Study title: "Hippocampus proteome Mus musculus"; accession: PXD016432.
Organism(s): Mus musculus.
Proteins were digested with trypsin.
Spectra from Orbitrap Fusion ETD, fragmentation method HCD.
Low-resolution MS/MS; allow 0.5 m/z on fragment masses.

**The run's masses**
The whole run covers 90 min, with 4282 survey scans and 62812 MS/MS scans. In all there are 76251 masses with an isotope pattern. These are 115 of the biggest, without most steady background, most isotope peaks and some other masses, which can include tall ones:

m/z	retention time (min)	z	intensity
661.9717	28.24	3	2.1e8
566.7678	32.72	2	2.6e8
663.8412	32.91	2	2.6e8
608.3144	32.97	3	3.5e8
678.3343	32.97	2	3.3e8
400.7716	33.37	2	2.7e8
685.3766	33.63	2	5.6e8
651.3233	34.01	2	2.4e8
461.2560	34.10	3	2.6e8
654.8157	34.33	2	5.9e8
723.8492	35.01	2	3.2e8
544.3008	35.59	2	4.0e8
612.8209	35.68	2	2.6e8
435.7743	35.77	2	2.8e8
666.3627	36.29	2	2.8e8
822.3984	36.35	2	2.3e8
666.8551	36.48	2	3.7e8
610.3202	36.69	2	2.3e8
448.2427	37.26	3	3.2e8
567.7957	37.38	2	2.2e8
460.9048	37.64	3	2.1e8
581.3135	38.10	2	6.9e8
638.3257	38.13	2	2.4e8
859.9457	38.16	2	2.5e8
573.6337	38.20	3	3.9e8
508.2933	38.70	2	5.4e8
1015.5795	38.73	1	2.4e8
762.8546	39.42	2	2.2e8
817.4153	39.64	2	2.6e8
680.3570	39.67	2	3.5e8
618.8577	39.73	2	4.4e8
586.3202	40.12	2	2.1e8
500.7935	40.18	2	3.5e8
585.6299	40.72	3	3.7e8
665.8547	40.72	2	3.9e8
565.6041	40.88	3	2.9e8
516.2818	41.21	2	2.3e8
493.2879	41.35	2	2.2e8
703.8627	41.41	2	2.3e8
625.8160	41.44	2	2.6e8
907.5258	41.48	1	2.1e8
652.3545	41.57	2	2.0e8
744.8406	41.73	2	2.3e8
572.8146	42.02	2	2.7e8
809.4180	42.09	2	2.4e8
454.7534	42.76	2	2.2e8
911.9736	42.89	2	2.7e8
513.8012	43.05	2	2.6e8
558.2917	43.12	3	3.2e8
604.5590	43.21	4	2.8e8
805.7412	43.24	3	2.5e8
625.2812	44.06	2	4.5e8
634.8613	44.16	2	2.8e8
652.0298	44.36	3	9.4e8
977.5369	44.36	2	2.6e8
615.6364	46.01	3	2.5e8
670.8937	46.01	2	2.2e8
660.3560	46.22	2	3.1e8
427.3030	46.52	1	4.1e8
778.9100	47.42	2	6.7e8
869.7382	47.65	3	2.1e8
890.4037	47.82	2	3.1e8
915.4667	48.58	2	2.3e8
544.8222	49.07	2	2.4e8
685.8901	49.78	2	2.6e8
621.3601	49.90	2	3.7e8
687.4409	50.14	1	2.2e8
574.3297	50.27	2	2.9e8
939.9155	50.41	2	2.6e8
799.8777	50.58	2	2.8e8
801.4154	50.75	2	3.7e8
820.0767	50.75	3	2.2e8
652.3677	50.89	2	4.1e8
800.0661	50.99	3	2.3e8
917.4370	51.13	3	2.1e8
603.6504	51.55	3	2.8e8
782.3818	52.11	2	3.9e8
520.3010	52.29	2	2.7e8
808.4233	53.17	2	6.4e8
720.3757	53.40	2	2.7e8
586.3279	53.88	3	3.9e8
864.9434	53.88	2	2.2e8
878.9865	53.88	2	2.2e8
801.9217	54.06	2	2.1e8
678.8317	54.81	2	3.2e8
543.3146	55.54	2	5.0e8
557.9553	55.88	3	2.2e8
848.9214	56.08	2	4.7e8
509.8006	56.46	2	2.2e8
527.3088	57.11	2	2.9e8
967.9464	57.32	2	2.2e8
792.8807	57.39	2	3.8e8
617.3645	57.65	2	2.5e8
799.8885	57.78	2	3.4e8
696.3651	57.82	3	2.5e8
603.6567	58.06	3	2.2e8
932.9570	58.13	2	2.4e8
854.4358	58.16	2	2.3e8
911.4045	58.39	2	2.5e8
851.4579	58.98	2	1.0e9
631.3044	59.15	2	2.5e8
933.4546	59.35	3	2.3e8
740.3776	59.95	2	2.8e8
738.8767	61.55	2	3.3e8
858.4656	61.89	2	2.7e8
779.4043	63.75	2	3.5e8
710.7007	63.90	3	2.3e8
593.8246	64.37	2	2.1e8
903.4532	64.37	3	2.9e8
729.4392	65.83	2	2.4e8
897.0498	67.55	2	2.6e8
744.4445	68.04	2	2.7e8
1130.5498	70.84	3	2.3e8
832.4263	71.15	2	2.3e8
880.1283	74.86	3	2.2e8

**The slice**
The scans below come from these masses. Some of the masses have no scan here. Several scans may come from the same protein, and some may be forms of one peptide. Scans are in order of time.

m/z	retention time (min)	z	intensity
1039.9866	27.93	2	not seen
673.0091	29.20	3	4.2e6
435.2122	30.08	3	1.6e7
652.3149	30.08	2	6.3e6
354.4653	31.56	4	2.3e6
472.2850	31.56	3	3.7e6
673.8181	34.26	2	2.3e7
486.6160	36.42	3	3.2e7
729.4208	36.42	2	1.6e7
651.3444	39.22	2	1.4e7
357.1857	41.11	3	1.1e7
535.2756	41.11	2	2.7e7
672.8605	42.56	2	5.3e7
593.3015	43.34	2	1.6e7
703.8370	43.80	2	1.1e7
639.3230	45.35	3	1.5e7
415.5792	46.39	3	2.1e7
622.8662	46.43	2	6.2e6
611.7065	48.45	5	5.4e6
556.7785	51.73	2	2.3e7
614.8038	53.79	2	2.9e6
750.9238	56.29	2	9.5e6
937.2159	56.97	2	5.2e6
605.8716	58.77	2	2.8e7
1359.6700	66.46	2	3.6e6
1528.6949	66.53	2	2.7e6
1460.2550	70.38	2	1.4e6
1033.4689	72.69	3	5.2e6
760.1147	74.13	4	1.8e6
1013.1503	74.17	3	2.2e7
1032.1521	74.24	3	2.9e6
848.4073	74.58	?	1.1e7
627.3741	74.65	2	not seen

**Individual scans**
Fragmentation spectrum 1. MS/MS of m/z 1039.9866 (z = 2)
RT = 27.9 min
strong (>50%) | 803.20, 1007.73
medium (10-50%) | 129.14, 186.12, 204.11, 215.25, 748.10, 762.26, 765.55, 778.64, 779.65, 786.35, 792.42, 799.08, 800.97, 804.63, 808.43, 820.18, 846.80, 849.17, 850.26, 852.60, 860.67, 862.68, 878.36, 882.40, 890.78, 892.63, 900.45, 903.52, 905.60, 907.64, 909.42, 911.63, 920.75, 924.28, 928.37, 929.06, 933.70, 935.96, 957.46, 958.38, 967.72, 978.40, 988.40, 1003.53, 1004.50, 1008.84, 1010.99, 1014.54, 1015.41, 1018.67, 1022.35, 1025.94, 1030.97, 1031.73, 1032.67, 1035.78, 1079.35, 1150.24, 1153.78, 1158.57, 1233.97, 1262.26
Fragment annotation:
882.40 → y8
928.37 → y17++
129.14 → y1-H2O
1030.97 → precursor-H2O++
ID: HSPTEDDESAKAEADVHLK, probability 90%
Protein: Microtubule-associated protein 1B (Map1b, P14873)

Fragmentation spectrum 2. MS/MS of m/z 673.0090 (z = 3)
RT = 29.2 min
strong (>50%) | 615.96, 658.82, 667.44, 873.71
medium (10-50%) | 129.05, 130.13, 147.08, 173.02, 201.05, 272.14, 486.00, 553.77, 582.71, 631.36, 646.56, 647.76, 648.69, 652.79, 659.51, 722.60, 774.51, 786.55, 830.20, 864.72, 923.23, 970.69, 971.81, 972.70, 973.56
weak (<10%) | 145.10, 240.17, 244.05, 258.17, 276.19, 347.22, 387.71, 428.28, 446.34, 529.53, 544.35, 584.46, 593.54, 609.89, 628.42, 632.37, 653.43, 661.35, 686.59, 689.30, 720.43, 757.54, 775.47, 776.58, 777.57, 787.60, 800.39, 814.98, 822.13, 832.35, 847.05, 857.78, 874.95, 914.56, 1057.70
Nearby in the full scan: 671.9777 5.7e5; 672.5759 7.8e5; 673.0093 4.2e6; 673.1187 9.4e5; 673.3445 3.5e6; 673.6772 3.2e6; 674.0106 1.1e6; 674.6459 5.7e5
Fragment annotation:
147.08 → y1 +K
276.19 → y2 +E
347.22 → y3 +A
646.56 → y6 +AEV
774.51 → y7 +K
387.71 → y7++
970.69 → y9 +PV
486.00 → y9++
1057.70 → y10 +S
529.53 → y10++
593.54 → y11++ +Q
722.60 → y13++ +EE
830.20 → y15++ +SK
553.77 → y15+++
582.71 → y16+++ +S
923.23 → y17++ +V
615.96 → y17+++
173.02 → b1 +[Carbamyl]-E
272.14 → b2 +V
832.35 → b7
686.59 → b12++
258.17 → y2-H2O
628.42 → y6-H2O
757.54 → y7-NH3
584.46 → y11-H2O++
864.72 → y16-H2O++
145.10 → a1
446.34 → y4 or b4
786.55 → y14++ or b14++
873.71 → y8 or y16++
667.44 → precursor-H2O+++
775.47 → y7 isotope
971.81 → y9 isotope
ID: [Carbamyl]-EVSSKEEQSPVKAEVAEK, probability 90%
Protein: Microtubule-associated protein 1B (Map1b, P14873)

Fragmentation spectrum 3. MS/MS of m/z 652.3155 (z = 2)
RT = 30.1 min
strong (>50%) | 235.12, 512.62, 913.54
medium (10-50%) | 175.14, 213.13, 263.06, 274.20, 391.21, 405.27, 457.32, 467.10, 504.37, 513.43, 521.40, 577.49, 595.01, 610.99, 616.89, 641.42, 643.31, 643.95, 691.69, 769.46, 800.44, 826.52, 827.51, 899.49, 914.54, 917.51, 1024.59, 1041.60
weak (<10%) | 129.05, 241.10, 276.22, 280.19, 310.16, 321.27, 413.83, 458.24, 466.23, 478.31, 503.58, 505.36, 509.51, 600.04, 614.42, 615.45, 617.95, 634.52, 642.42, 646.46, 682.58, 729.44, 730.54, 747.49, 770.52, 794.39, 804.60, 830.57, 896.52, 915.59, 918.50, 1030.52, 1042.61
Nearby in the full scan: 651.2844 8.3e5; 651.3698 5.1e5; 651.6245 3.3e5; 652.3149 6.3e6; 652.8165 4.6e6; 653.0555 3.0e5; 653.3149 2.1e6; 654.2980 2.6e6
Fragment annotation:
175.14 → y1 +R
274.20 → y2 +V
405.27 → y3 +M
504.37 → y4 +V
641.42 → y5 +H
321.27 → y5++
769.46 → y6 +Q
826.52 → y7 +G
413.83 → y7++
913.54 → y8 +S
457.32 → y8++
1041.60 → y9 +Q
521.40 → y9++
595.01 → y10++ +F
263.06 → b2 +DF
391.21 → b3 +Q
478.31 → b4 +S
800.44 → b7 +GQH
899.49 → b8 +V
1030.52 → b9 +M
896.52 → y8-NH3
1024.59 → y9-NH3
235.12 → a2
643.31 → precursor-H2O++
505.36 → y4 isotope
642.42 → y5 isotope
770.52 → y6 isotope
827.51 → y7 isotope
914.54 → y8 isotope
1042.61 → y9 isotope
ID: DFQSGQHVMVR, probability 99%
Protein: Vesicle-fusing ATPase (Nsf, P46460)

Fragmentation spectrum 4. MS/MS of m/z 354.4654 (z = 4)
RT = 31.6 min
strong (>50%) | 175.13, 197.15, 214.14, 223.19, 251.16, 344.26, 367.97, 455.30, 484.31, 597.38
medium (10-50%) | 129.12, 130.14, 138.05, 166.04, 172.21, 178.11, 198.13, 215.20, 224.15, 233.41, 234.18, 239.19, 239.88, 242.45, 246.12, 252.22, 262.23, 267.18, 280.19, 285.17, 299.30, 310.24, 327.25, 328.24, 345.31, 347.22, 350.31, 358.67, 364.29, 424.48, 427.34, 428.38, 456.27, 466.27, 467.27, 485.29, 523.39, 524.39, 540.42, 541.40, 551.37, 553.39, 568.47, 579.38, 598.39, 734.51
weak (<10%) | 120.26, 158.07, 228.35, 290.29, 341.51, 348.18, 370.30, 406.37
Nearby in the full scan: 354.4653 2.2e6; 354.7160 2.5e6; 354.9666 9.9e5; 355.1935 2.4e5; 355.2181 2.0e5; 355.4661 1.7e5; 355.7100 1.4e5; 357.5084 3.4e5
Fragment annotation:
175.13 → y1 +R
246.12 → y2 +A
347.22 → y3 +T
484.31 → y4 +H
597.38 → y5 +I
734.51 → y6 +H
367.97 → y6++
424.48 → y7++ +L
214.14 → b2 +GR
327.25 → b3 +L
455.30 → b4 +Q
228.35 → b4++
568.47 → b5 +I
341.51 → b6++ +L
466.27 → b8++ +HI
158.07 → y1-NH3
579.38 → y5-H2O
197.15 → b2-NH3
310.24 → b3-NH3
551.37 → b5-NH3
540.42 → a5
299.30 → a3 or y5++
350.31 → precursor-H2O++++
456.27 → b4 isotope
598.39 → y5 isotope
ID: GRLQILHIHTAR, probability 99%
Protein: Vesicle-fusing ATPase (Nsf, P46460)

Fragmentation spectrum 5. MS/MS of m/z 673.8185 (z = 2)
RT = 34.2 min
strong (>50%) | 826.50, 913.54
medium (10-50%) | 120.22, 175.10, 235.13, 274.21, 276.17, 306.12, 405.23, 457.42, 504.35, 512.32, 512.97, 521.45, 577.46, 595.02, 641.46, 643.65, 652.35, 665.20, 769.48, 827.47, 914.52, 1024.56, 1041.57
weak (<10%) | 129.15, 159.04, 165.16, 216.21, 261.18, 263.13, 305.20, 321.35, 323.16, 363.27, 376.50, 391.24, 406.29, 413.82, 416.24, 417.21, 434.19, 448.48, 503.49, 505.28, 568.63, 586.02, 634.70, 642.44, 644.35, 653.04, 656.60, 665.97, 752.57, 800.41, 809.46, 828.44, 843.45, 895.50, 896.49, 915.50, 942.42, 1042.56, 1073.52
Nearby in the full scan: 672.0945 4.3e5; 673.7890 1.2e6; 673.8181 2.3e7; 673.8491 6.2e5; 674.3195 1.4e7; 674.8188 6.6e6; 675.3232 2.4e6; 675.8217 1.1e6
Against scan 3, the neutral mass is about 43.01 Da heavier. Shared peaks include that scan's y5++, y6, y7, y8, y8++, y9, y9++ and y10++. Moved by the same mass: that scan's b2 to 306.12, b3 to 434.19, b7 to 843.45, b8 to 942.42, b9 to 1073.52.
Fragment annotation:
175.10 → y1 +R
274.21 → y2 +V
405.23 → y3 +M
504.35 → y4 +V
641.46 → y5 +H
321.35 → y5++
769.48 → y6 +Q
826.50 → y7 +G
913.54 → y8 +S
457.42 → y8++
1041.57 → y9 +Q
521.45 → y9++
595.02 → y10++ +F
159.04 → b1 +[Carbamyl]-D
306.12 → b2 +F
434.19 → b3 +Q
843.45 → b7
942.42 → b8 +V
1073.52 → b9 +M
809.46 → y7-NH3
895.50 → y8-H2O
896.49 → y8-NH3
1024.56 → y9-NH3
512.32 → y9-H2O++
416.24 → b3-H2O
665.20 → precursor-H2O++
120.22 → imm F
505.28 → y4 isotope
642.44 → y5 isotope
827.47 → y7 isotope
914.52 → y8 isotope
1042.56 → y9 isotope
ID: [Carbamyl]-DFQSGQHVMVR, probability 85%
Protein: Vesicle-fusing ATPase (Nsf, P46460)

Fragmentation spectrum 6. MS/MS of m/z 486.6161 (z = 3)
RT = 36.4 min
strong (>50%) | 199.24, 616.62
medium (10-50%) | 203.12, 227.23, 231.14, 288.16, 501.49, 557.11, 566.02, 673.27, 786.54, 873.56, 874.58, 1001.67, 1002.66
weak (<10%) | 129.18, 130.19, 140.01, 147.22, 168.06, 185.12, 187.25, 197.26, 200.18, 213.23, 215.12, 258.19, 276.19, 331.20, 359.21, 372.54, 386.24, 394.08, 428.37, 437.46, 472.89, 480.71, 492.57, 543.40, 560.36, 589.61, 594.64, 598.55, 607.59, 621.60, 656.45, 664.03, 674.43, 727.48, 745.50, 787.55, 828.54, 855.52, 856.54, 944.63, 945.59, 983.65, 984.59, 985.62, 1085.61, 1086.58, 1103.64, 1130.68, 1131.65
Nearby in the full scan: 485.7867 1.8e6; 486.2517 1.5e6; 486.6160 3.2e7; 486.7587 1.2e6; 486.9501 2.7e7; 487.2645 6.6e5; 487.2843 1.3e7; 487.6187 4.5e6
Fragment annotation:
147.22 → y1 +K
276.19 → y2 +E
560.36 → y4 +RQ
786.54 → y6 +IL
873.56 → y7 +S
437.46 → y7++
944.63 → y8 +A
472.89 → y8++
1001.67 → y9 +G
501.49 → y9++
1130.68 → y10 +E
566.02 → y10++
616.62 → y11++ +T
227.23 → b2 +II
129.18 → y1-H2O
258.19 → y2-H2O
386.24 → y3-H2O
855.52 → y7-H2O
983.65 → y9-H2O
984.59 → y9-NH3
557.11 → y10-H2O++
199.24 → a2
673.27 → y12++ or y5
787.55 → y6 isotope
874.58 → y7 isotope
945.59 → y8 isotope
985.62 → y9-NH3 isotope
1002.66 → y9 isotope
1131.65 → y10 isotope
ID: IITEGASILRQEK, probability 99%
Protein: Protein phosphatase 3 catalytic subunit alpha (Ppp3ca, P63328)

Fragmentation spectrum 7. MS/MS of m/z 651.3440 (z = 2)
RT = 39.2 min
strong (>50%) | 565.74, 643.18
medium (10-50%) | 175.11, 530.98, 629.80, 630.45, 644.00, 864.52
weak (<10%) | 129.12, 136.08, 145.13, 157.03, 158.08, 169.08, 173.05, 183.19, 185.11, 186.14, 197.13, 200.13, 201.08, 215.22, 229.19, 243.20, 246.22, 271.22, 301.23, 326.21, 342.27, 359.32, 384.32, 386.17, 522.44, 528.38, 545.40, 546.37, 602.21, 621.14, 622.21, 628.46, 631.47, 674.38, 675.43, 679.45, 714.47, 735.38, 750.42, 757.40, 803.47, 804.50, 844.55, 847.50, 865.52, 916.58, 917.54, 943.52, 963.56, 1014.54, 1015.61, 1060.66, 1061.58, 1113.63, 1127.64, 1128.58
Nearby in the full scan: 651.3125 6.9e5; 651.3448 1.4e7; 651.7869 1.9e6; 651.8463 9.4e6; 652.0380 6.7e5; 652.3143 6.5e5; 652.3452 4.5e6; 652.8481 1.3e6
Fragment annotation:
175.11 → y1 +R
359.32 → y3 +AL
545.40 → y5 +SV
674.38 → y6 +E
803.47 → y7 +E
916.58 → y8 +L
565.74 → y10++ +GR
173.05 → b1 +[Carbamyl]-E
386.17 → b3 +GR
628.46 → b5 +LE
757.40 → b6 +E
943.52 → b8 +SV
1014.54 → b9 +A
1127.64 → b10 +L
271.22 → y2-NH3
342.27 → y3-NH3
145.13 → a1
643.18 → precursor-NH3++
546.37 → y5 isotope
675.43 → y6 isotope
804.50 → y7 isotope
917.54 → y8 isotope
ID: [Carbamyl]-EGRLEESVALR, probability 65%
Protein: Protein phosphatase 3 catalytic subunit alpha (Ppp3ca, P63328), if the peptide is right

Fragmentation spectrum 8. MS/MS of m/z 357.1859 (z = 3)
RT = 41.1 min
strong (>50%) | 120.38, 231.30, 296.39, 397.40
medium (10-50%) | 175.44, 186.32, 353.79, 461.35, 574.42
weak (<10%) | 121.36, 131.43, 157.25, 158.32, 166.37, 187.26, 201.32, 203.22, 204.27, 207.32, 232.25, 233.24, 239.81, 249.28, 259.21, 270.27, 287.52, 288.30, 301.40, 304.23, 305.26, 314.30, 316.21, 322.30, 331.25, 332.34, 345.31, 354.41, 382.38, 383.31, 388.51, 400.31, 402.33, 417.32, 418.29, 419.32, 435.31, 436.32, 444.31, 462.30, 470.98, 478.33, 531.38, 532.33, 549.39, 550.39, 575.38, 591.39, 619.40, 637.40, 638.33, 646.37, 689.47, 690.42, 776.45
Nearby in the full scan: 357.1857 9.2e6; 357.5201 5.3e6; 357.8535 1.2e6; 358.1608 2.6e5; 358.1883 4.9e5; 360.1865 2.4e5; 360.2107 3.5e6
Fragment annotation:
175.44 → y1 +R
331.25 → y2 +R
478.33 → y3 +F
239.81 → y3++
591.39 → y4 +I
296.39 → y4++
353.79 → y5++ +D
397.40 → y6++ +S
470.98 → y7++ +F
231.30 → b4-H2O++
157.25 → y1-H2O or y2-H2O++
574.42 → y4-NH3 or b5-H2O
120.38 → imm F
ID: EFSDIFRR, probability 99%
Protein: Vesicle-fusing ATPase (Nsf, P46460)

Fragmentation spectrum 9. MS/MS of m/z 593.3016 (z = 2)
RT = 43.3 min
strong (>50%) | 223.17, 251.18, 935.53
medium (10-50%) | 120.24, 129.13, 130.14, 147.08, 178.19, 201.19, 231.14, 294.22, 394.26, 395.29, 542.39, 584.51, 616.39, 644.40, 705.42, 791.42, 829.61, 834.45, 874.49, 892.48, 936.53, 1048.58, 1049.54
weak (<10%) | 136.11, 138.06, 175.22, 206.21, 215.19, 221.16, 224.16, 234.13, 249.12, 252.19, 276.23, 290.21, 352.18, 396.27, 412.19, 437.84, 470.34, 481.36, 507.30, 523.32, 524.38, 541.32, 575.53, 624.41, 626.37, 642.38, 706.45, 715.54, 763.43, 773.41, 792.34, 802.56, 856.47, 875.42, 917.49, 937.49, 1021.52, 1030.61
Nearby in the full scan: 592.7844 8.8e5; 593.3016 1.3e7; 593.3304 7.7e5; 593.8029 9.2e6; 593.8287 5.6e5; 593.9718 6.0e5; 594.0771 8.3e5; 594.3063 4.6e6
Fragment annotation:
147.08 → y1 +K
294.22 → y2 +F
395.29 → y3 +T
542.39 → y4 +F
705.42 → y5 +Y
834.45 → y6 +E
935.53 → y7 +T
1048.58 → y8 +L
251.18 → b2 +HL
352.18 → b3 +T
481.36 → b4 +E
644.40 → b5 +Y
791.42 → b6 +F
892.48 → b7 +T
129.13 → y1-H2O
276.23 → y2-H2O
524.38 → y4-H2O
917.49 → y7-H2O
1030.61 → y8-H2O
234.13 → b2-NH3
626.37 → b5-H2O
773.41 → b6-H2O
874.49 → b7-H2O
1021.52 → b8-H2O
223.17 → a2
616.39 → a5
763.43 → a6
584.51 → precursor-H2O++
120.24 → imm F
136.11 → imm Y
396.27 → y3 isotope
706.45 → y5 isotope
792.34 → b6 isotope
875.42 → b7-H2O isotope
936.53 → y7 isotope
1049.54 → y8 isotope
ID: HLTEYFTFK, probability 99%
Protein: Protein phosphatase 3 catalytic subunit alpha (Ppp3ca, P63328) (or a close relative)

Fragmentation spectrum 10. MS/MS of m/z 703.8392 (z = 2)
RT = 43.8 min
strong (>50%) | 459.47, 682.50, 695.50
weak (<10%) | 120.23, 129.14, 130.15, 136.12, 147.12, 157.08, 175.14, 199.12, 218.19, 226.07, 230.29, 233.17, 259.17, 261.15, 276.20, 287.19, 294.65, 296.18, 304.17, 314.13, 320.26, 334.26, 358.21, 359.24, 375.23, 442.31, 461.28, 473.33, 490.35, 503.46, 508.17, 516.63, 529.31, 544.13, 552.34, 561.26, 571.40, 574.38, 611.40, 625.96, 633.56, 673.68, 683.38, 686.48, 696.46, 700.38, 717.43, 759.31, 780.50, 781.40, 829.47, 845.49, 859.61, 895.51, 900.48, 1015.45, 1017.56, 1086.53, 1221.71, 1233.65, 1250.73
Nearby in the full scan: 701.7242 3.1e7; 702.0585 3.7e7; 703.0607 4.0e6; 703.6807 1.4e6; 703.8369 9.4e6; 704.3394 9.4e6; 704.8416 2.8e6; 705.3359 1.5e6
Fragment annotation:
175.14 → y1 +R
359.24 → y5++
552.34 → y9++
1250.73 → y10 +F
625.96 → y10++
304.17 → b2 +[Carbamyl]-LF
375.23 → b3 +A
490.35 → b4 +D
561.26 → b5 +A
314.13 → y2-NH3
442.31 → y3-NH3
571.40 → y4-NH3
700.38 → y5-NH3
829.47 → y6-NH3
900.48 → y7-NH3
1015.45 → y8-NH3
1086.53 → y9-NH3
1233.65 → y10-NH3
129.14 → a1
276.20 → a2
459.47 → y3 or y7++
120.23 → imm F
ID: [Carbamyl]-LFADAEEEQRR, probability 80%
Protein: Vesicle-fusing ATPase (Nsf, P46460), if the peptide is right

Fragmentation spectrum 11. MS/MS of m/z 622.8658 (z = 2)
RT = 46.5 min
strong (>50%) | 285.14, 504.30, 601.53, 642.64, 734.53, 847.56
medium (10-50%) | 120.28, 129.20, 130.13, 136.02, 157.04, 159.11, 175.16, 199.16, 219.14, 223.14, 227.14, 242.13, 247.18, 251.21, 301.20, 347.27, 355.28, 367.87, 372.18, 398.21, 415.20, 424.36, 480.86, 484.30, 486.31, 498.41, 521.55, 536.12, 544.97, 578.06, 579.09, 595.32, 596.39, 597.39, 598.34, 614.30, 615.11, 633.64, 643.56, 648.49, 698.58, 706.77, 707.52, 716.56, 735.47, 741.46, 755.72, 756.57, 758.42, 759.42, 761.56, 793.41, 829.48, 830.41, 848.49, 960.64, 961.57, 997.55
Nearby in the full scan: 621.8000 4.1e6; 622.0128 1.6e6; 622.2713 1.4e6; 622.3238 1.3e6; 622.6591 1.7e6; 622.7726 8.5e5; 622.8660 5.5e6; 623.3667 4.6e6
Relative to scan 4, this peptide measures about 170.12 Da lighter. Shared peaks include that scan's y1, y3, y4, y5, y6, y6++ and y7++. Moved by the same mass: scan 4's b3 to 157.04 (b1 here), b4 to 285.14 (b2 here), b5 to 398.21 (b3 here).
Fragment annotation:
175.16 → y1 +R
347.27 → y3 +TA
484.30 → y4 +H
597.39 → y5 +I
734.53 → y6 +H
367.87 → y6++
847.56 → y7 +L
424.36 → y7++
960.64 → y8 +I
480.86 → y8++
544.97 → y9++ +Q
157.04 → b1 +[Carbamyl]-L
285.14 → b2 +Q
398.21 → b3 +I
648.49 → b5 +LH
761.56 → b6 +I
829.48 → y7-H2O
129.20 → a1
598.34 → y5 isotope
735.47 → y6 isotope
848.49 → y7 isotope
961.57 → y8 isotope
ID: [Carbamyl]-LQILHIHTAR, probability 90%
Protein: Vesicle-fusing ATPase (Nsf, P46460)

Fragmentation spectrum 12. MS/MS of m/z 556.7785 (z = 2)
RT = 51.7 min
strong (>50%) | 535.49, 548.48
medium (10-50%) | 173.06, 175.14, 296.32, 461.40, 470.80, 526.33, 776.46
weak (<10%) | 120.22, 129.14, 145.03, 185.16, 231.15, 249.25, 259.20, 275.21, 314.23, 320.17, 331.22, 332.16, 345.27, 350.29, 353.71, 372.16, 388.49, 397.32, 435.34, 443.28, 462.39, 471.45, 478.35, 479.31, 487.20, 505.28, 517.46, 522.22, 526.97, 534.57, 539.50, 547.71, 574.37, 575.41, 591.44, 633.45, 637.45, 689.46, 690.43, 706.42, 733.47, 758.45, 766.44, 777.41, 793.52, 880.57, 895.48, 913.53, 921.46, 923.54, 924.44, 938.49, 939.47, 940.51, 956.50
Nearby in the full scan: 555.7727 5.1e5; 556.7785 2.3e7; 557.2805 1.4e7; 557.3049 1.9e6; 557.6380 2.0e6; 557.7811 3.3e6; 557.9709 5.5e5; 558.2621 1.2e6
Against scan 8, the neutral mass is about 43.01 Da heavier. The peaks in common include that scan's y1, y3, y4, y4++, y5++, y6++ and y7++.
Fragment annotation:
175.14 → y1 +R
478.35 → y3 +FR
591.44 → y4 +I
296.32 → y4++
353.71 → y5++ +D
793.52 → y6 +S
397.32 → y6++
470.80 → y7++ +F
173.06 → b1 +[Carbamyl]-E
320.17 → b2 +F
522.22 → b4 +SD
938.49 → b7 +IFR
314.23 → y2-NH3
574.37 → y4-NH3
689.46 → y5-NH3
776.46 → y6-NH3
923.54 → y7-NH3
921.46 → b7-NH3
145.03 → a1
461.40 → y3-NH3 or b7-NH3++
120.22 → imm F
575.41 → y4-NH3 isotope
690.43 → y5-NH3 isotope
777.41 → y6-NH3 isotope
924.44 → y7-NH3 isotope
ID: [Carbamyl]-EFSDIFRR, probability 90%
Protein: Vesicle-fusing ATPase (Nsf, P46460)

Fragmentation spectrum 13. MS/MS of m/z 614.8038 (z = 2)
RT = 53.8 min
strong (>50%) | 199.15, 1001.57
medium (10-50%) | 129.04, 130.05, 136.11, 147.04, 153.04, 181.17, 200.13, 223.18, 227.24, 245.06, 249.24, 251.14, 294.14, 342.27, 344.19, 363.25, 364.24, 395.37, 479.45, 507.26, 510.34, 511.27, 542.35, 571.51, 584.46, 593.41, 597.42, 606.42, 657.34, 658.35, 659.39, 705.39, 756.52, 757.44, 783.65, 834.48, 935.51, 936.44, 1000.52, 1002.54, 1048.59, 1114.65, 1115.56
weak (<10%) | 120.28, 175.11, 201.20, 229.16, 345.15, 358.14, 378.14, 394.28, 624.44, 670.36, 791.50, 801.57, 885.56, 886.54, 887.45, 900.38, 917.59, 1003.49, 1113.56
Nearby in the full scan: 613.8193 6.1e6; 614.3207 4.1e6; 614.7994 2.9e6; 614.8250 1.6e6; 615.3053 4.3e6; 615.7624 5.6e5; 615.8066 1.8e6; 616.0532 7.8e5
Against scan 9, this peptide measures about 43.00 Da heavier. Recurring here: scan 9's y1, y4, y5, y7 and y8.
Fragment annotation:
147.04 → y1 +K
542.35 → y4 +FTF
705.39 → y5 +Y
935.51 → y7 +TE
1048.59 → y8 +L
181.17 → b1 +[Carbamyl]-H
153.04 → a1
294.14 → y2 or b2
395.37 → y3 or b3
834.48 → y6 or b6
917.59 → b7-H2O or y7-H2O
120.28 → imm F
136.11 → imm Y
936.44 → y7 isotope
ID: [Carbamyl]-HLTEYFTFK, probability 85%
Protein: Protein phosphatase 3 catalytic subunit alpha (Ppp3ca, P63328) (or a close relative)

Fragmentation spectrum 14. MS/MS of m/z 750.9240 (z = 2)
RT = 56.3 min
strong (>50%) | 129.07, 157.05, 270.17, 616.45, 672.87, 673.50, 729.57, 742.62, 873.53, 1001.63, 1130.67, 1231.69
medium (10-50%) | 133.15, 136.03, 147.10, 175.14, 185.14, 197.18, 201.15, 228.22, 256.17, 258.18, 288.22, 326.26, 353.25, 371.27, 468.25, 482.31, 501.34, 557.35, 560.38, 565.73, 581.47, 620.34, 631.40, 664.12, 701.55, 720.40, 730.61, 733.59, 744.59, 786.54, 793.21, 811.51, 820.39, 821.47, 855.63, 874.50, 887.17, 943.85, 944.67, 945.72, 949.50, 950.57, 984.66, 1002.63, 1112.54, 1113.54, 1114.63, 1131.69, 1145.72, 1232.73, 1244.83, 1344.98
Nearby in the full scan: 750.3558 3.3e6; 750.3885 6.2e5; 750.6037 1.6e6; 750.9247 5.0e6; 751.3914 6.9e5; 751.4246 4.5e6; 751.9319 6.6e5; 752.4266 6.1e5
Compared with scan 6, this peptide measures about 43.01 Da heavier. The peaks in common include that scan's y4, y6, y7, y8, y9, y9++, y10 and y11++. Moved by the same mass: that scan's b2 to 270.17.
Fragment annotation:
147.10 → y1 +K
560.38 → y4 +RQE
673.50 → y5 +L
786.54 → y6 +I
873.53 → y7 +S
944.67 → y8 +A
1001.63 → y9 +G
501.34 → y9++
1130.67 → y10 +E
1231.69 → y11 +T
616.45 → y11++
672.87 → y12++ +I
157.05 → b1 +[Carbamyl]-I
270.17 → b2 +I
371.27 → b3 +T
557.35 → b5 +EG
258.18 → y2-H2O
353.25 → b3-H2O
482.31 → b4-H2O
129.07 → a1
874.50 → y7 isotope
945.72 → y8 isotope
1002.63 → y9 isotope
1131.69 → y10 isotope
1232.73 → y11 isotope
ID: [Carbamyl]-IITEGASILRQEK, probability 90%
Protein: Protein phosphatase 3 catalytic subunit alpha (Ppp3ca, P63328)

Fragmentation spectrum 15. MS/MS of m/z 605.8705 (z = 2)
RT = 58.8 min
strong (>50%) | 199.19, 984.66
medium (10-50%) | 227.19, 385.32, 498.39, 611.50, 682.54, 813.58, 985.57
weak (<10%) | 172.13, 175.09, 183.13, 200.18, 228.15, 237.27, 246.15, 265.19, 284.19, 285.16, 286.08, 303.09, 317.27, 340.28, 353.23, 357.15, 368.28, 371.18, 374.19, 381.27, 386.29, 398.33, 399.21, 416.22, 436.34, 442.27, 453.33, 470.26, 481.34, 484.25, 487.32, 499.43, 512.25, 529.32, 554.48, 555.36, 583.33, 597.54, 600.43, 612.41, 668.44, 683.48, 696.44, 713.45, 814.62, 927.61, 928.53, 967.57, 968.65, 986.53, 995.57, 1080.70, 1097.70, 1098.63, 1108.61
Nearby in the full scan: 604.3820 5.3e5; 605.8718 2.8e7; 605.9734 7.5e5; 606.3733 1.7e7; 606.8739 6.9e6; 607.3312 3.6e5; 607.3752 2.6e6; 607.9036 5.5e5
Fragment annotation:
175.09 → y1 +R
385.32 → y3 +PL
498.39 → y4 +L
611.50 → y5 +L
682.54 → y6 +A
813.58 → y7 +M
927.61 → y8 +N
984.66 → y9 +G
1097.70 → y10 +I
227.19 → b2 +LI
284.19 → b3 +G
398.33 → b4 +N
529.32 → b5 +M
600.43 → b6 +A
713.45 → b7 +L
368.28 → y3-NH3
967.57 → y9-NH3
381.27 → b4-NH3
512.25 → b5-NH3
583.33 → b6-NH3
696.44 → b7-NH3
199.19 → a2
386.29 → y3 isotope
499.43 → y4 isotope
612.41 → y5 isotope
683.48 → y6 isotope
814.62 → y7 isotope
928.53 → y8 isotope
968.65 → y9-NH3 isotope
985.57 → y9 isotope
1098.63 → y10 isotope
ID: LIGNMALLPLR, probability 99%
Protein: Actin-related protein 2/3 complex subunit 3 (Arpc3, Q9JM76)

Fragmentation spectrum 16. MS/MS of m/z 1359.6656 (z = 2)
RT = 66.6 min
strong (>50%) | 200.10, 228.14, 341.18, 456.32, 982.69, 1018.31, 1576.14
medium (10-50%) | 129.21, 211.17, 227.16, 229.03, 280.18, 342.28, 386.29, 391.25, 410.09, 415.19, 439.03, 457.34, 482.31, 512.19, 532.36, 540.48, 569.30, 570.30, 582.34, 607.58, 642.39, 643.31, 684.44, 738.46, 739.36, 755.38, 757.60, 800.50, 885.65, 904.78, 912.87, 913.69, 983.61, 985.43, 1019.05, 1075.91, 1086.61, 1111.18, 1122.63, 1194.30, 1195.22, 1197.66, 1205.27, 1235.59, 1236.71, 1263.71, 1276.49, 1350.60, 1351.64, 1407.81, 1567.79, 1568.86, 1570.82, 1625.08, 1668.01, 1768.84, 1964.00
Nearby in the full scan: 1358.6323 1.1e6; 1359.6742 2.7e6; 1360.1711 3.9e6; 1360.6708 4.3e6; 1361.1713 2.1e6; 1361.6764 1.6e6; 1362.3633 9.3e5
Fragment annotation:
391.25 → y3 +LMK
800.50 → y6 +FFD
985.43 → y8 +GQ
1122.63 → y9 +H
1235.59 → y10 +I
1407.81 → y12 +GD
1567.79 → y13 +C[Carbamidomethyl]
1964.00 → y17
982.69 → y17++
1018.31 → y18++ +A
1075.91 → y19++ +D
228.14 → b2 +NL
341.18 → b3 +L
456.32 → b4 +D
569.30 → b5 +I
684.44 → b6 +D
755.38 → b7 +A
211.17 → b2-NH3
738.46 → b7-NH3
200.10 → a2
1236.71 → y10 isotope
1568.86 → y13 isotope
ID: NLLDIDAPVTVC[Carbamidomethyl]GDIHGQFFDLMK, probability 99%
Protein: Protein phosphatase 3 catalytic subunit alpha (Ppp3ca, P63328)

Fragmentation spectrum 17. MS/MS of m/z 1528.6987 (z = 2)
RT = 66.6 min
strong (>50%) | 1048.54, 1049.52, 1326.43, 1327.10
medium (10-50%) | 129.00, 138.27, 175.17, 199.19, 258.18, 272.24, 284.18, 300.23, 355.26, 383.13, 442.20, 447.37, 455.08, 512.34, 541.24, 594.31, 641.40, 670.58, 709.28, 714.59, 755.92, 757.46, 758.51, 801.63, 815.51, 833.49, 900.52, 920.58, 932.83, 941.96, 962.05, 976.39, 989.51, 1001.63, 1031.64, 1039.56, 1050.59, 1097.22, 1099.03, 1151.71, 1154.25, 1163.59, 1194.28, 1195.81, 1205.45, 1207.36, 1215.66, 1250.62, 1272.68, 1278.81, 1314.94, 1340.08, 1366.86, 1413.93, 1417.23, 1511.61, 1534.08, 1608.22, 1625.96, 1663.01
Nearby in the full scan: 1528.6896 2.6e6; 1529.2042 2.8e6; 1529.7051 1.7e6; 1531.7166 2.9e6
Fragment annotation:
447.37 → y4
594.31 → y5 +F
709.28 → y6 +D
1048.54 → y9 +PLE
1163.59 → y10 +D
1250.62 → y11 +S
1663.01 → y14 +ILW
1326.43 → y23++
670.58 → b6
833.49 → b7 +Y
1278.81 → b11
129.00 → y1-H2O
815.51 → b7-H2O
258.18 → b2-H2O or y2-H2O
1049.52 → y9 isotope
ID: FKEPPAYGPMC[Carbamidomethyl]DILWSDPLEDFGNEK via the M+1 peak, probability 90%
Protein: Protein phosphatase 3 catalytic subunit alpha (Ppp3ca, P63328)

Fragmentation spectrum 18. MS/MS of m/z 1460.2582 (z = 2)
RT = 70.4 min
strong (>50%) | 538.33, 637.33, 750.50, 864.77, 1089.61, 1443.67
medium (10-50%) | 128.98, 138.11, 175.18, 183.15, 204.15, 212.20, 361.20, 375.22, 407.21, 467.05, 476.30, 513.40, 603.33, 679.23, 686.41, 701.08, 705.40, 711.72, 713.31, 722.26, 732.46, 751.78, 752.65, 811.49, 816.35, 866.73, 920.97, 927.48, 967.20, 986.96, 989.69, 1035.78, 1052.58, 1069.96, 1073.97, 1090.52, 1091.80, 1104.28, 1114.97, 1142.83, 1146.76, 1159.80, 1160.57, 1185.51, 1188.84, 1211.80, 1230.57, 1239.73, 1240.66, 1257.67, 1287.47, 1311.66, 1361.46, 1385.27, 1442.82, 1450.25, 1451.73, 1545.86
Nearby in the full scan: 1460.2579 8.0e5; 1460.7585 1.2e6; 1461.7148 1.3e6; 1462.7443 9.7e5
Fragment annotation:
375.22 → y3 +NNK
538.33 → y4 +Y
637.33 → y5 +V
1239.73 → y10
603.33 → b6
750.50 → b7 +F
1160.57 → b11
732.46 → b7-H2O
1142.83 → y9 or b11-H2O
1451.73 → precursor-NH3++
1240.66 → y10 isotope
ID: KSQTTGFPSLITIFSAPNYLDVYNNK via the M+1 peak, probability 50% or KSQTTGFPSLITIFSAPN[Deamidated]YLDVYNNK, probability 40%
Either deamidation, or the instrument picked a heavier isotope.
Protein: Protein phosphatase 3 catalytic subunit alpha (Ppp3ca, P63328) (or a close relative)

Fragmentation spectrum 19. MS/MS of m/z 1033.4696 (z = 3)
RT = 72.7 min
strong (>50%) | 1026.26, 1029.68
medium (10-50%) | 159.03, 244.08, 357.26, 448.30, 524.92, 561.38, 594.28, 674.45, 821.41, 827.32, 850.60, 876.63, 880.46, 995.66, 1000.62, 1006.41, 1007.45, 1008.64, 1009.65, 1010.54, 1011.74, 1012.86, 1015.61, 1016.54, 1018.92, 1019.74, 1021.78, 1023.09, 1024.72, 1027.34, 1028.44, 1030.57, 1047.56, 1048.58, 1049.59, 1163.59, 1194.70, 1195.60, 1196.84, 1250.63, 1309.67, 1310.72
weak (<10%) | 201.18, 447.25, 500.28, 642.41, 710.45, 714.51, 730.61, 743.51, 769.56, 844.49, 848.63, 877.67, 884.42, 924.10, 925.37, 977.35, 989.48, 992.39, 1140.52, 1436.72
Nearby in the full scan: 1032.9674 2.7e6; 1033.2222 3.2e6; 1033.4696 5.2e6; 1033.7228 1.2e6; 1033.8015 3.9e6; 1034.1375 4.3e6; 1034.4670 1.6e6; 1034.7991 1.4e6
Fragment annotation:
447.25 → y4
594.28 → y5 +F
1048.58 → y9
524.92 → y9++
1163.59 → y10 +D
1250.63 → y11 +S
448.30 → b3 +[Carbamyl]-FKE
642.41 → b5 +PP
357.26 → b6++ +A
876.63 → b7 +Y
925.37 → b15++
1026.26 → b17++ +SD
821.41 → y7-NH3
848.63 → a7
1436.72 → y12 or b12
159.03 → imm W
877.67 → b7 isotope
1049.59 → y9 isotope
ID: [Carbamyl]-FKEPPAYGPMC[Carbamidomethyl]DILWSDPLEDFGNEK, probability 35%
Protein: Protein phosphatase 3 catalytic subunit alpha (Ppp3ca, P63328), if the peptide is right

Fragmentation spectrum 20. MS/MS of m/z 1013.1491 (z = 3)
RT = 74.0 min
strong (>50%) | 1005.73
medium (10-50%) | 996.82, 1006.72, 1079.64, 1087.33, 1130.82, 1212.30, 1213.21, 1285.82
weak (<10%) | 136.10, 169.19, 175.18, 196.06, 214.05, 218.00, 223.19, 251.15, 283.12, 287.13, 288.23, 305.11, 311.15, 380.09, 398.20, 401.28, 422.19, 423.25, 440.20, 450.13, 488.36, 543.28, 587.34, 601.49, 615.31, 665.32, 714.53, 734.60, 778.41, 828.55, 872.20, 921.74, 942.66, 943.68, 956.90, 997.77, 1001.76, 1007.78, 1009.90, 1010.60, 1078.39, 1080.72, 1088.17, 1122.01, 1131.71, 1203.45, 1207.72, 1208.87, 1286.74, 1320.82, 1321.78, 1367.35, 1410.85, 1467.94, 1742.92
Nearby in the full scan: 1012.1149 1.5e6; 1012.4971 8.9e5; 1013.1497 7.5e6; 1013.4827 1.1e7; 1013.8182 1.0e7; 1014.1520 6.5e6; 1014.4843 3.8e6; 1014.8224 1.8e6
Fragment annotation:
175.18 → y1 +R
401.28 → y3 +IL
488.36 → y4 +S
601.49 → y5 +L
714.53 → y6 +L
828.55 → y7 +N
942.66 → y8 +N
1079.64 → y9 +H
1207.72 → y10 +Q
1320.82 → y11 +L
1467.94 → y12 +F
734.60 → y12++
1742.92 → y14 +C[Carbamidomethyl]D
872.20 → y14++
921.74 → y15++ +V
1005.73 → y17++ +PA
1087.33 → y18++ +Y
1130.82 → y19++ +S
1212.30 → y20++ +Y
1285.82 → y21++ +F
1410.85 → y23++ +SY
218.00 → b2 +GC[Carbamidomethyl]
305.11 → b3 +S
615.31 → b5 +YF
778.41 → b6 +Y
996.82 → y17-H2O++
287.13 → b3-H2O
450.13 → b4-H2O
440.20 → a4
136.10 → imm Y
943.68 → y8 isotope
1080.72 → y9 isotope
1208.87 → y10 isotope
1321.78 → y11 isotope
ID: GC[Carbamidomethyl]SYFYSYPAVC[Carbamidomethyl]DFLQHNNLLSILR, probability 99%
Protein: Protein phosphatase 3 catalytic subunit alpha (Ppp3ca, P63328)

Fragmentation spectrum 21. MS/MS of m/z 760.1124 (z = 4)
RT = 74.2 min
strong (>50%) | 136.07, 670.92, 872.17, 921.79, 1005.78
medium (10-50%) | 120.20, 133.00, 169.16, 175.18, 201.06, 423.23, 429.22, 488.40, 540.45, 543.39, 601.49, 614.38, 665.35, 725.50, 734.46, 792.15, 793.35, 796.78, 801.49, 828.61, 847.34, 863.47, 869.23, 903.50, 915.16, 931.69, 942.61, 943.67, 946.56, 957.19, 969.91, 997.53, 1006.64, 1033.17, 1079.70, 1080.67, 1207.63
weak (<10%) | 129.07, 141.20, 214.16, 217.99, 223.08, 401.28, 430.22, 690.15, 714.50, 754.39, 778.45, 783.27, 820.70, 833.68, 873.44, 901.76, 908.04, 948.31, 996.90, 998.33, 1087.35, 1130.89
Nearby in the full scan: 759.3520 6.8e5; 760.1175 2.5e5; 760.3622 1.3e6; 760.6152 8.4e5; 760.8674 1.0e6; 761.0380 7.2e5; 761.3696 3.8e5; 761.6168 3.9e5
The same neutral mass as scan 20, in a different charge state and at about the same time. Recurring here: scan 20's y9, y10, y12++, y14++, y15++, y17++, y18++ and y19++.
Fragment annotation:
175.18 → y1 +R
401.28 → y3 +IL
488.40 → y4 +S
601.49 → y5 +L
714.50 → y6 +L
828.61 → y7 +N
942.61 → y8 +N
1079.70 → y9 +H
540.45 → y9++
1207.63 → y10 +Q
734.46 → y12++ +FL
792.15 → y13++ +D
872.17 → y14++ +C[Carbamidomethyl]
921.79 → y15++ +V
957.19 → y16++ +A
1005.78 → y17++ +P
670.92 → y17+++
1087.35 → y18++ +Y
1130.89 → y19++ +S
754.39 → y19+++
778.45 → b6
847.34 → b7-H2O
725.50 → y12-H2O++ or y18+++
120.20 → imm F
136.07 → imm Y
943.67 → y8 isotope
1080.67 → y9 isotope
ID: GC[Carbamidomethyl]SYFYSYPAVC[Carbamidomethyl]DFLQHNNLLSILR, probability 99%
Protein: Protein phosphatase 3 catalytic subunit alpha (Ppp3ca, P63328)

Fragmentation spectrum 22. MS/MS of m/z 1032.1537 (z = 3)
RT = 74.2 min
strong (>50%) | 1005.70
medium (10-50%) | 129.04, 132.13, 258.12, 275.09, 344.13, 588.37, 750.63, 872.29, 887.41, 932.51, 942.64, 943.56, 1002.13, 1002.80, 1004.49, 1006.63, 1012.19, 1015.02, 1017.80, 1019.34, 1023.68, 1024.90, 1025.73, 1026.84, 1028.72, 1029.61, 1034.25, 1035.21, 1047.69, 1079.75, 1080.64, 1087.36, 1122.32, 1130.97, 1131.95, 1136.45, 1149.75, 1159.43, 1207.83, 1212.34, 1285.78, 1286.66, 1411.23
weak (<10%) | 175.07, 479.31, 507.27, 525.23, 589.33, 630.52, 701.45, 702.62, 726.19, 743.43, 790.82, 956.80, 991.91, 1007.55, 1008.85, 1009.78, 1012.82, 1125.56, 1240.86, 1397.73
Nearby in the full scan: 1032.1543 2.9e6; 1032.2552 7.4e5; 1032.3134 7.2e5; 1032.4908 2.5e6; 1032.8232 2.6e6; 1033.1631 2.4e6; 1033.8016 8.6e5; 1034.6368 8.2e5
Against scan 20, the neutral mass is about 57.01 Da heavier. Shared peaks include that scan's y9, y10, y14++, y17++, y18++, y19++, y20++ and y21++. Shifted by that mass: that scan's b2 to 275.09.
Fragment annotation:
175.07 → y1 +R
942.64 → y8
1079.75 → y9 +H
1207.83 → y10 +Q
872.29 → y14++
1005.70 → y17++ +PAV
1087.36 → y18++ +Y
1130.97 → y19++ +S
1212.34 → y20++ +Y
1285.78 → y21++ +F
275.09 → b2 +[Carbamidomethyl]-GC[Carbamidomethyl]
525.23 → b4 +SY
1008.85 → b16++
344.13 → b3-H2O
507.27 → b4-H2O
1080.64 → y9 isotope
ID: [Carbamidomethyl]-GC[Carbamidomethyl]SYFYSYPAVC[Carbamidomethyl]DFLQHNNLLSILR, probability 85%
Protein: Protein phosphatase 3 catalytic subunit alpha (Ppp3ca, P63328)

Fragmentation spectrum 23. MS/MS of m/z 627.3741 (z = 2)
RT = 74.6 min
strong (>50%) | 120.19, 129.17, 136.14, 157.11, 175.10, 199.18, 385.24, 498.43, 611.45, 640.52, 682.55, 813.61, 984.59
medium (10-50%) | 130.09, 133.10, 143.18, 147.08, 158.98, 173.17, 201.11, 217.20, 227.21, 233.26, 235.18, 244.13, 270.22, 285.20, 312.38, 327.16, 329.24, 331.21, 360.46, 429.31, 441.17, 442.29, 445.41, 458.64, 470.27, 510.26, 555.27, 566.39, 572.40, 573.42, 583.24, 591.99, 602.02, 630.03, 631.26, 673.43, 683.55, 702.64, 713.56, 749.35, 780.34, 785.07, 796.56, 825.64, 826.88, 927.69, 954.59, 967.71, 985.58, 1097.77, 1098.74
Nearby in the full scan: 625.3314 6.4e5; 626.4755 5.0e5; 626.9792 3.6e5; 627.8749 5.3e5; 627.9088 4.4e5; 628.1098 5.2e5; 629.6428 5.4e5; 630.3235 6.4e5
Against scan 15, the neutral mass is about 43.01 Da heavier. The peaks in common include that scan's y3, y4, y5, y6, y7, y8, y9 and y10. Moved by the same mass: that scan's b2 to 270.22, b3 to 327.16, b4 to 441.17, b5 to 572.40.
Fragment annotation:
175.10 → y1 +R
385.24 → y3 +PL
498.43 → y4 +L
611.45 → y5 +L
682.55 → y6 +A
813.61 → y7 +M
927.69 → y8 +N
984.59 → y9 +G
1097.77 → y10 +I
157.11 → b1 +[Carbamyl]-L
270.22 → b2 +I
327.16 → b3 +G
441.17 → b4 +N
572.40 → b5 +M
796.56 → y7-NH3
555.27 → b5-NH3
129.17 → a1
573.42 → b5 isotope
683.55 → y6 isotope
985.58 → y9 isotope
1098.74 → y10 isotope
ID: [Carbamyl]-LIGNMALLPLR, probability 90%
Protein: Actin-related protein 2/3 complex subunit 3 (Arpc3, Q9JM76)

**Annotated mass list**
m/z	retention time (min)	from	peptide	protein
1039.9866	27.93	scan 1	HSPTEDDESAKAEADVHLK	Map1b
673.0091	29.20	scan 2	[Carbamyl]-EVSSKEEQSPVKAEVAEK	Map1b
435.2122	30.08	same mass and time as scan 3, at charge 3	DFQSGQHVMVR	Nsf
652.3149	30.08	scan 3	DFQSGQHVMVR	Nsf
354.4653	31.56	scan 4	GRLQILHIHTAR	Nsf
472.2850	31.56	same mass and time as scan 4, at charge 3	GRLQILHIHTAR	Nsf
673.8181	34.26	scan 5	[Carbamyl]-DFQSGQHVMVR	Nsf
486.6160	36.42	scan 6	IITEGASILRQEK	Ppp3ca
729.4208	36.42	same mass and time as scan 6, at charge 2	IITEGASILRQEK	Ppp3ca
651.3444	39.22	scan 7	[Carbamyl]-EGRLEESVALR (uncertain)	Ppp3ca, if the peptide is right
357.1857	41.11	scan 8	EFSDIFRR	Nsf
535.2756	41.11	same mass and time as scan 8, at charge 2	EFSDIFRR	Nsf
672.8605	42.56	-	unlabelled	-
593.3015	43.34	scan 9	HLTEYFTFK	Ppp3ca (or a close relative)
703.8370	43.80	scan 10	[Carbamyl]-LFADAEEEQRR (uncertain)	Nsf, if the peptide is right
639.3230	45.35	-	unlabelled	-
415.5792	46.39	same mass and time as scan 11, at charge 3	[Carbamyl]-LQILHIHTAR	Nsf
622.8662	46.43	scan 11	[Carbamyl]-LQILHIHTAR	Nsf
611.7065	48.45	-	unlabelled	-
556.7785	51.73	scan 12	[Carbamyl]-EFSDIFRR	Nsf
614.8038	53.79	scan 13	[Carbamyl]-HLTEYFTFK	Ppp3ca (or a close relative)
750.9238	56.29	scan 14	[Carbamyl]-IITEGASILRQEK	Ppp3ca
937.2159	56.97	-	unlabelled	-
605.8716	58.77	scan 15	LIGNMALLPLR	Arpc3
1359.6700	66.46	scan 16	NLLDIDAPVTVC[Carbamidomethyl]GDIHGQFFDLMK	Ppp3ca
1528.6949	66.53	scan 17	FKEPPAYGPMC[Carbamidomethyl]DILWSDPLEDFGNEK via the M+1 peak	Ppp3ca
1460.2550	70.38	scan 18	KSQTTGFPSLITIFSAPNYLDVYNNK via the M+1 peak (uncertain)	Ppp3ca (or a close relative)
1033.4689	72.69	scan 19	[Carbamyl]-FKEPPAYGPMC[Carbamidomethyl]DILWSDPLEDFGNEK (only a guess)	Ppp3ca, if the peptide is right
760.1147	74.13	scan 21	GC[Carbamidomethyl]SYFYSYPAVC[Carbamidomethyl]DFLQHNNLLSILR	Ppp3ca
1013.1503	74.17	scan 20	GC[Carbamidomethyl]SYFYSYPAVC[Carbamidomethyl]DFLQHNNLLSILR	Ppp3ca
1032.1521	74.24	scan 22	[Carbamidomethyl]-GC[Carbamidomethyl]SYFYSYPAVC[Carbamidomethyl]DFLQHNNLLSILR	Ppp3ca
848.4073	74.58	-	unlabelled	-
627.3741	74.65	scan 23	[Carbamyl]-LIGNMALLPLR	Arpc3

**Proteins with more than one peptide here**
- Scans 1 and 2: 2 peptides of Microtubule-associated protein 1B (Map1b, P14873). These scans cover residues 606-623 and 966-984 of its 2464 residues.
- Scans 3, 4, 5, 8, 11 and 12: 4 peptides of Vesicle-fusing ATPase (Nsf, P46460). These scans cover residues 28-38, 226-233 and 402-413 of its 744 residues. Scan 10 may belong here too.
- Scans 6, 9, 13, 14, 16, 17, 18, 20, 21 and 22: 6 peptides of Protein phosphatase 3 catalytic subunit alpha (Ppp3ca, P63328). These scans cover residues 64-100, 155-163, 218-243, 255-279 and 293-318 of its 521 residues. 2 of the peptides could also come from a close relative. Scans 7 and 19 may belong here too.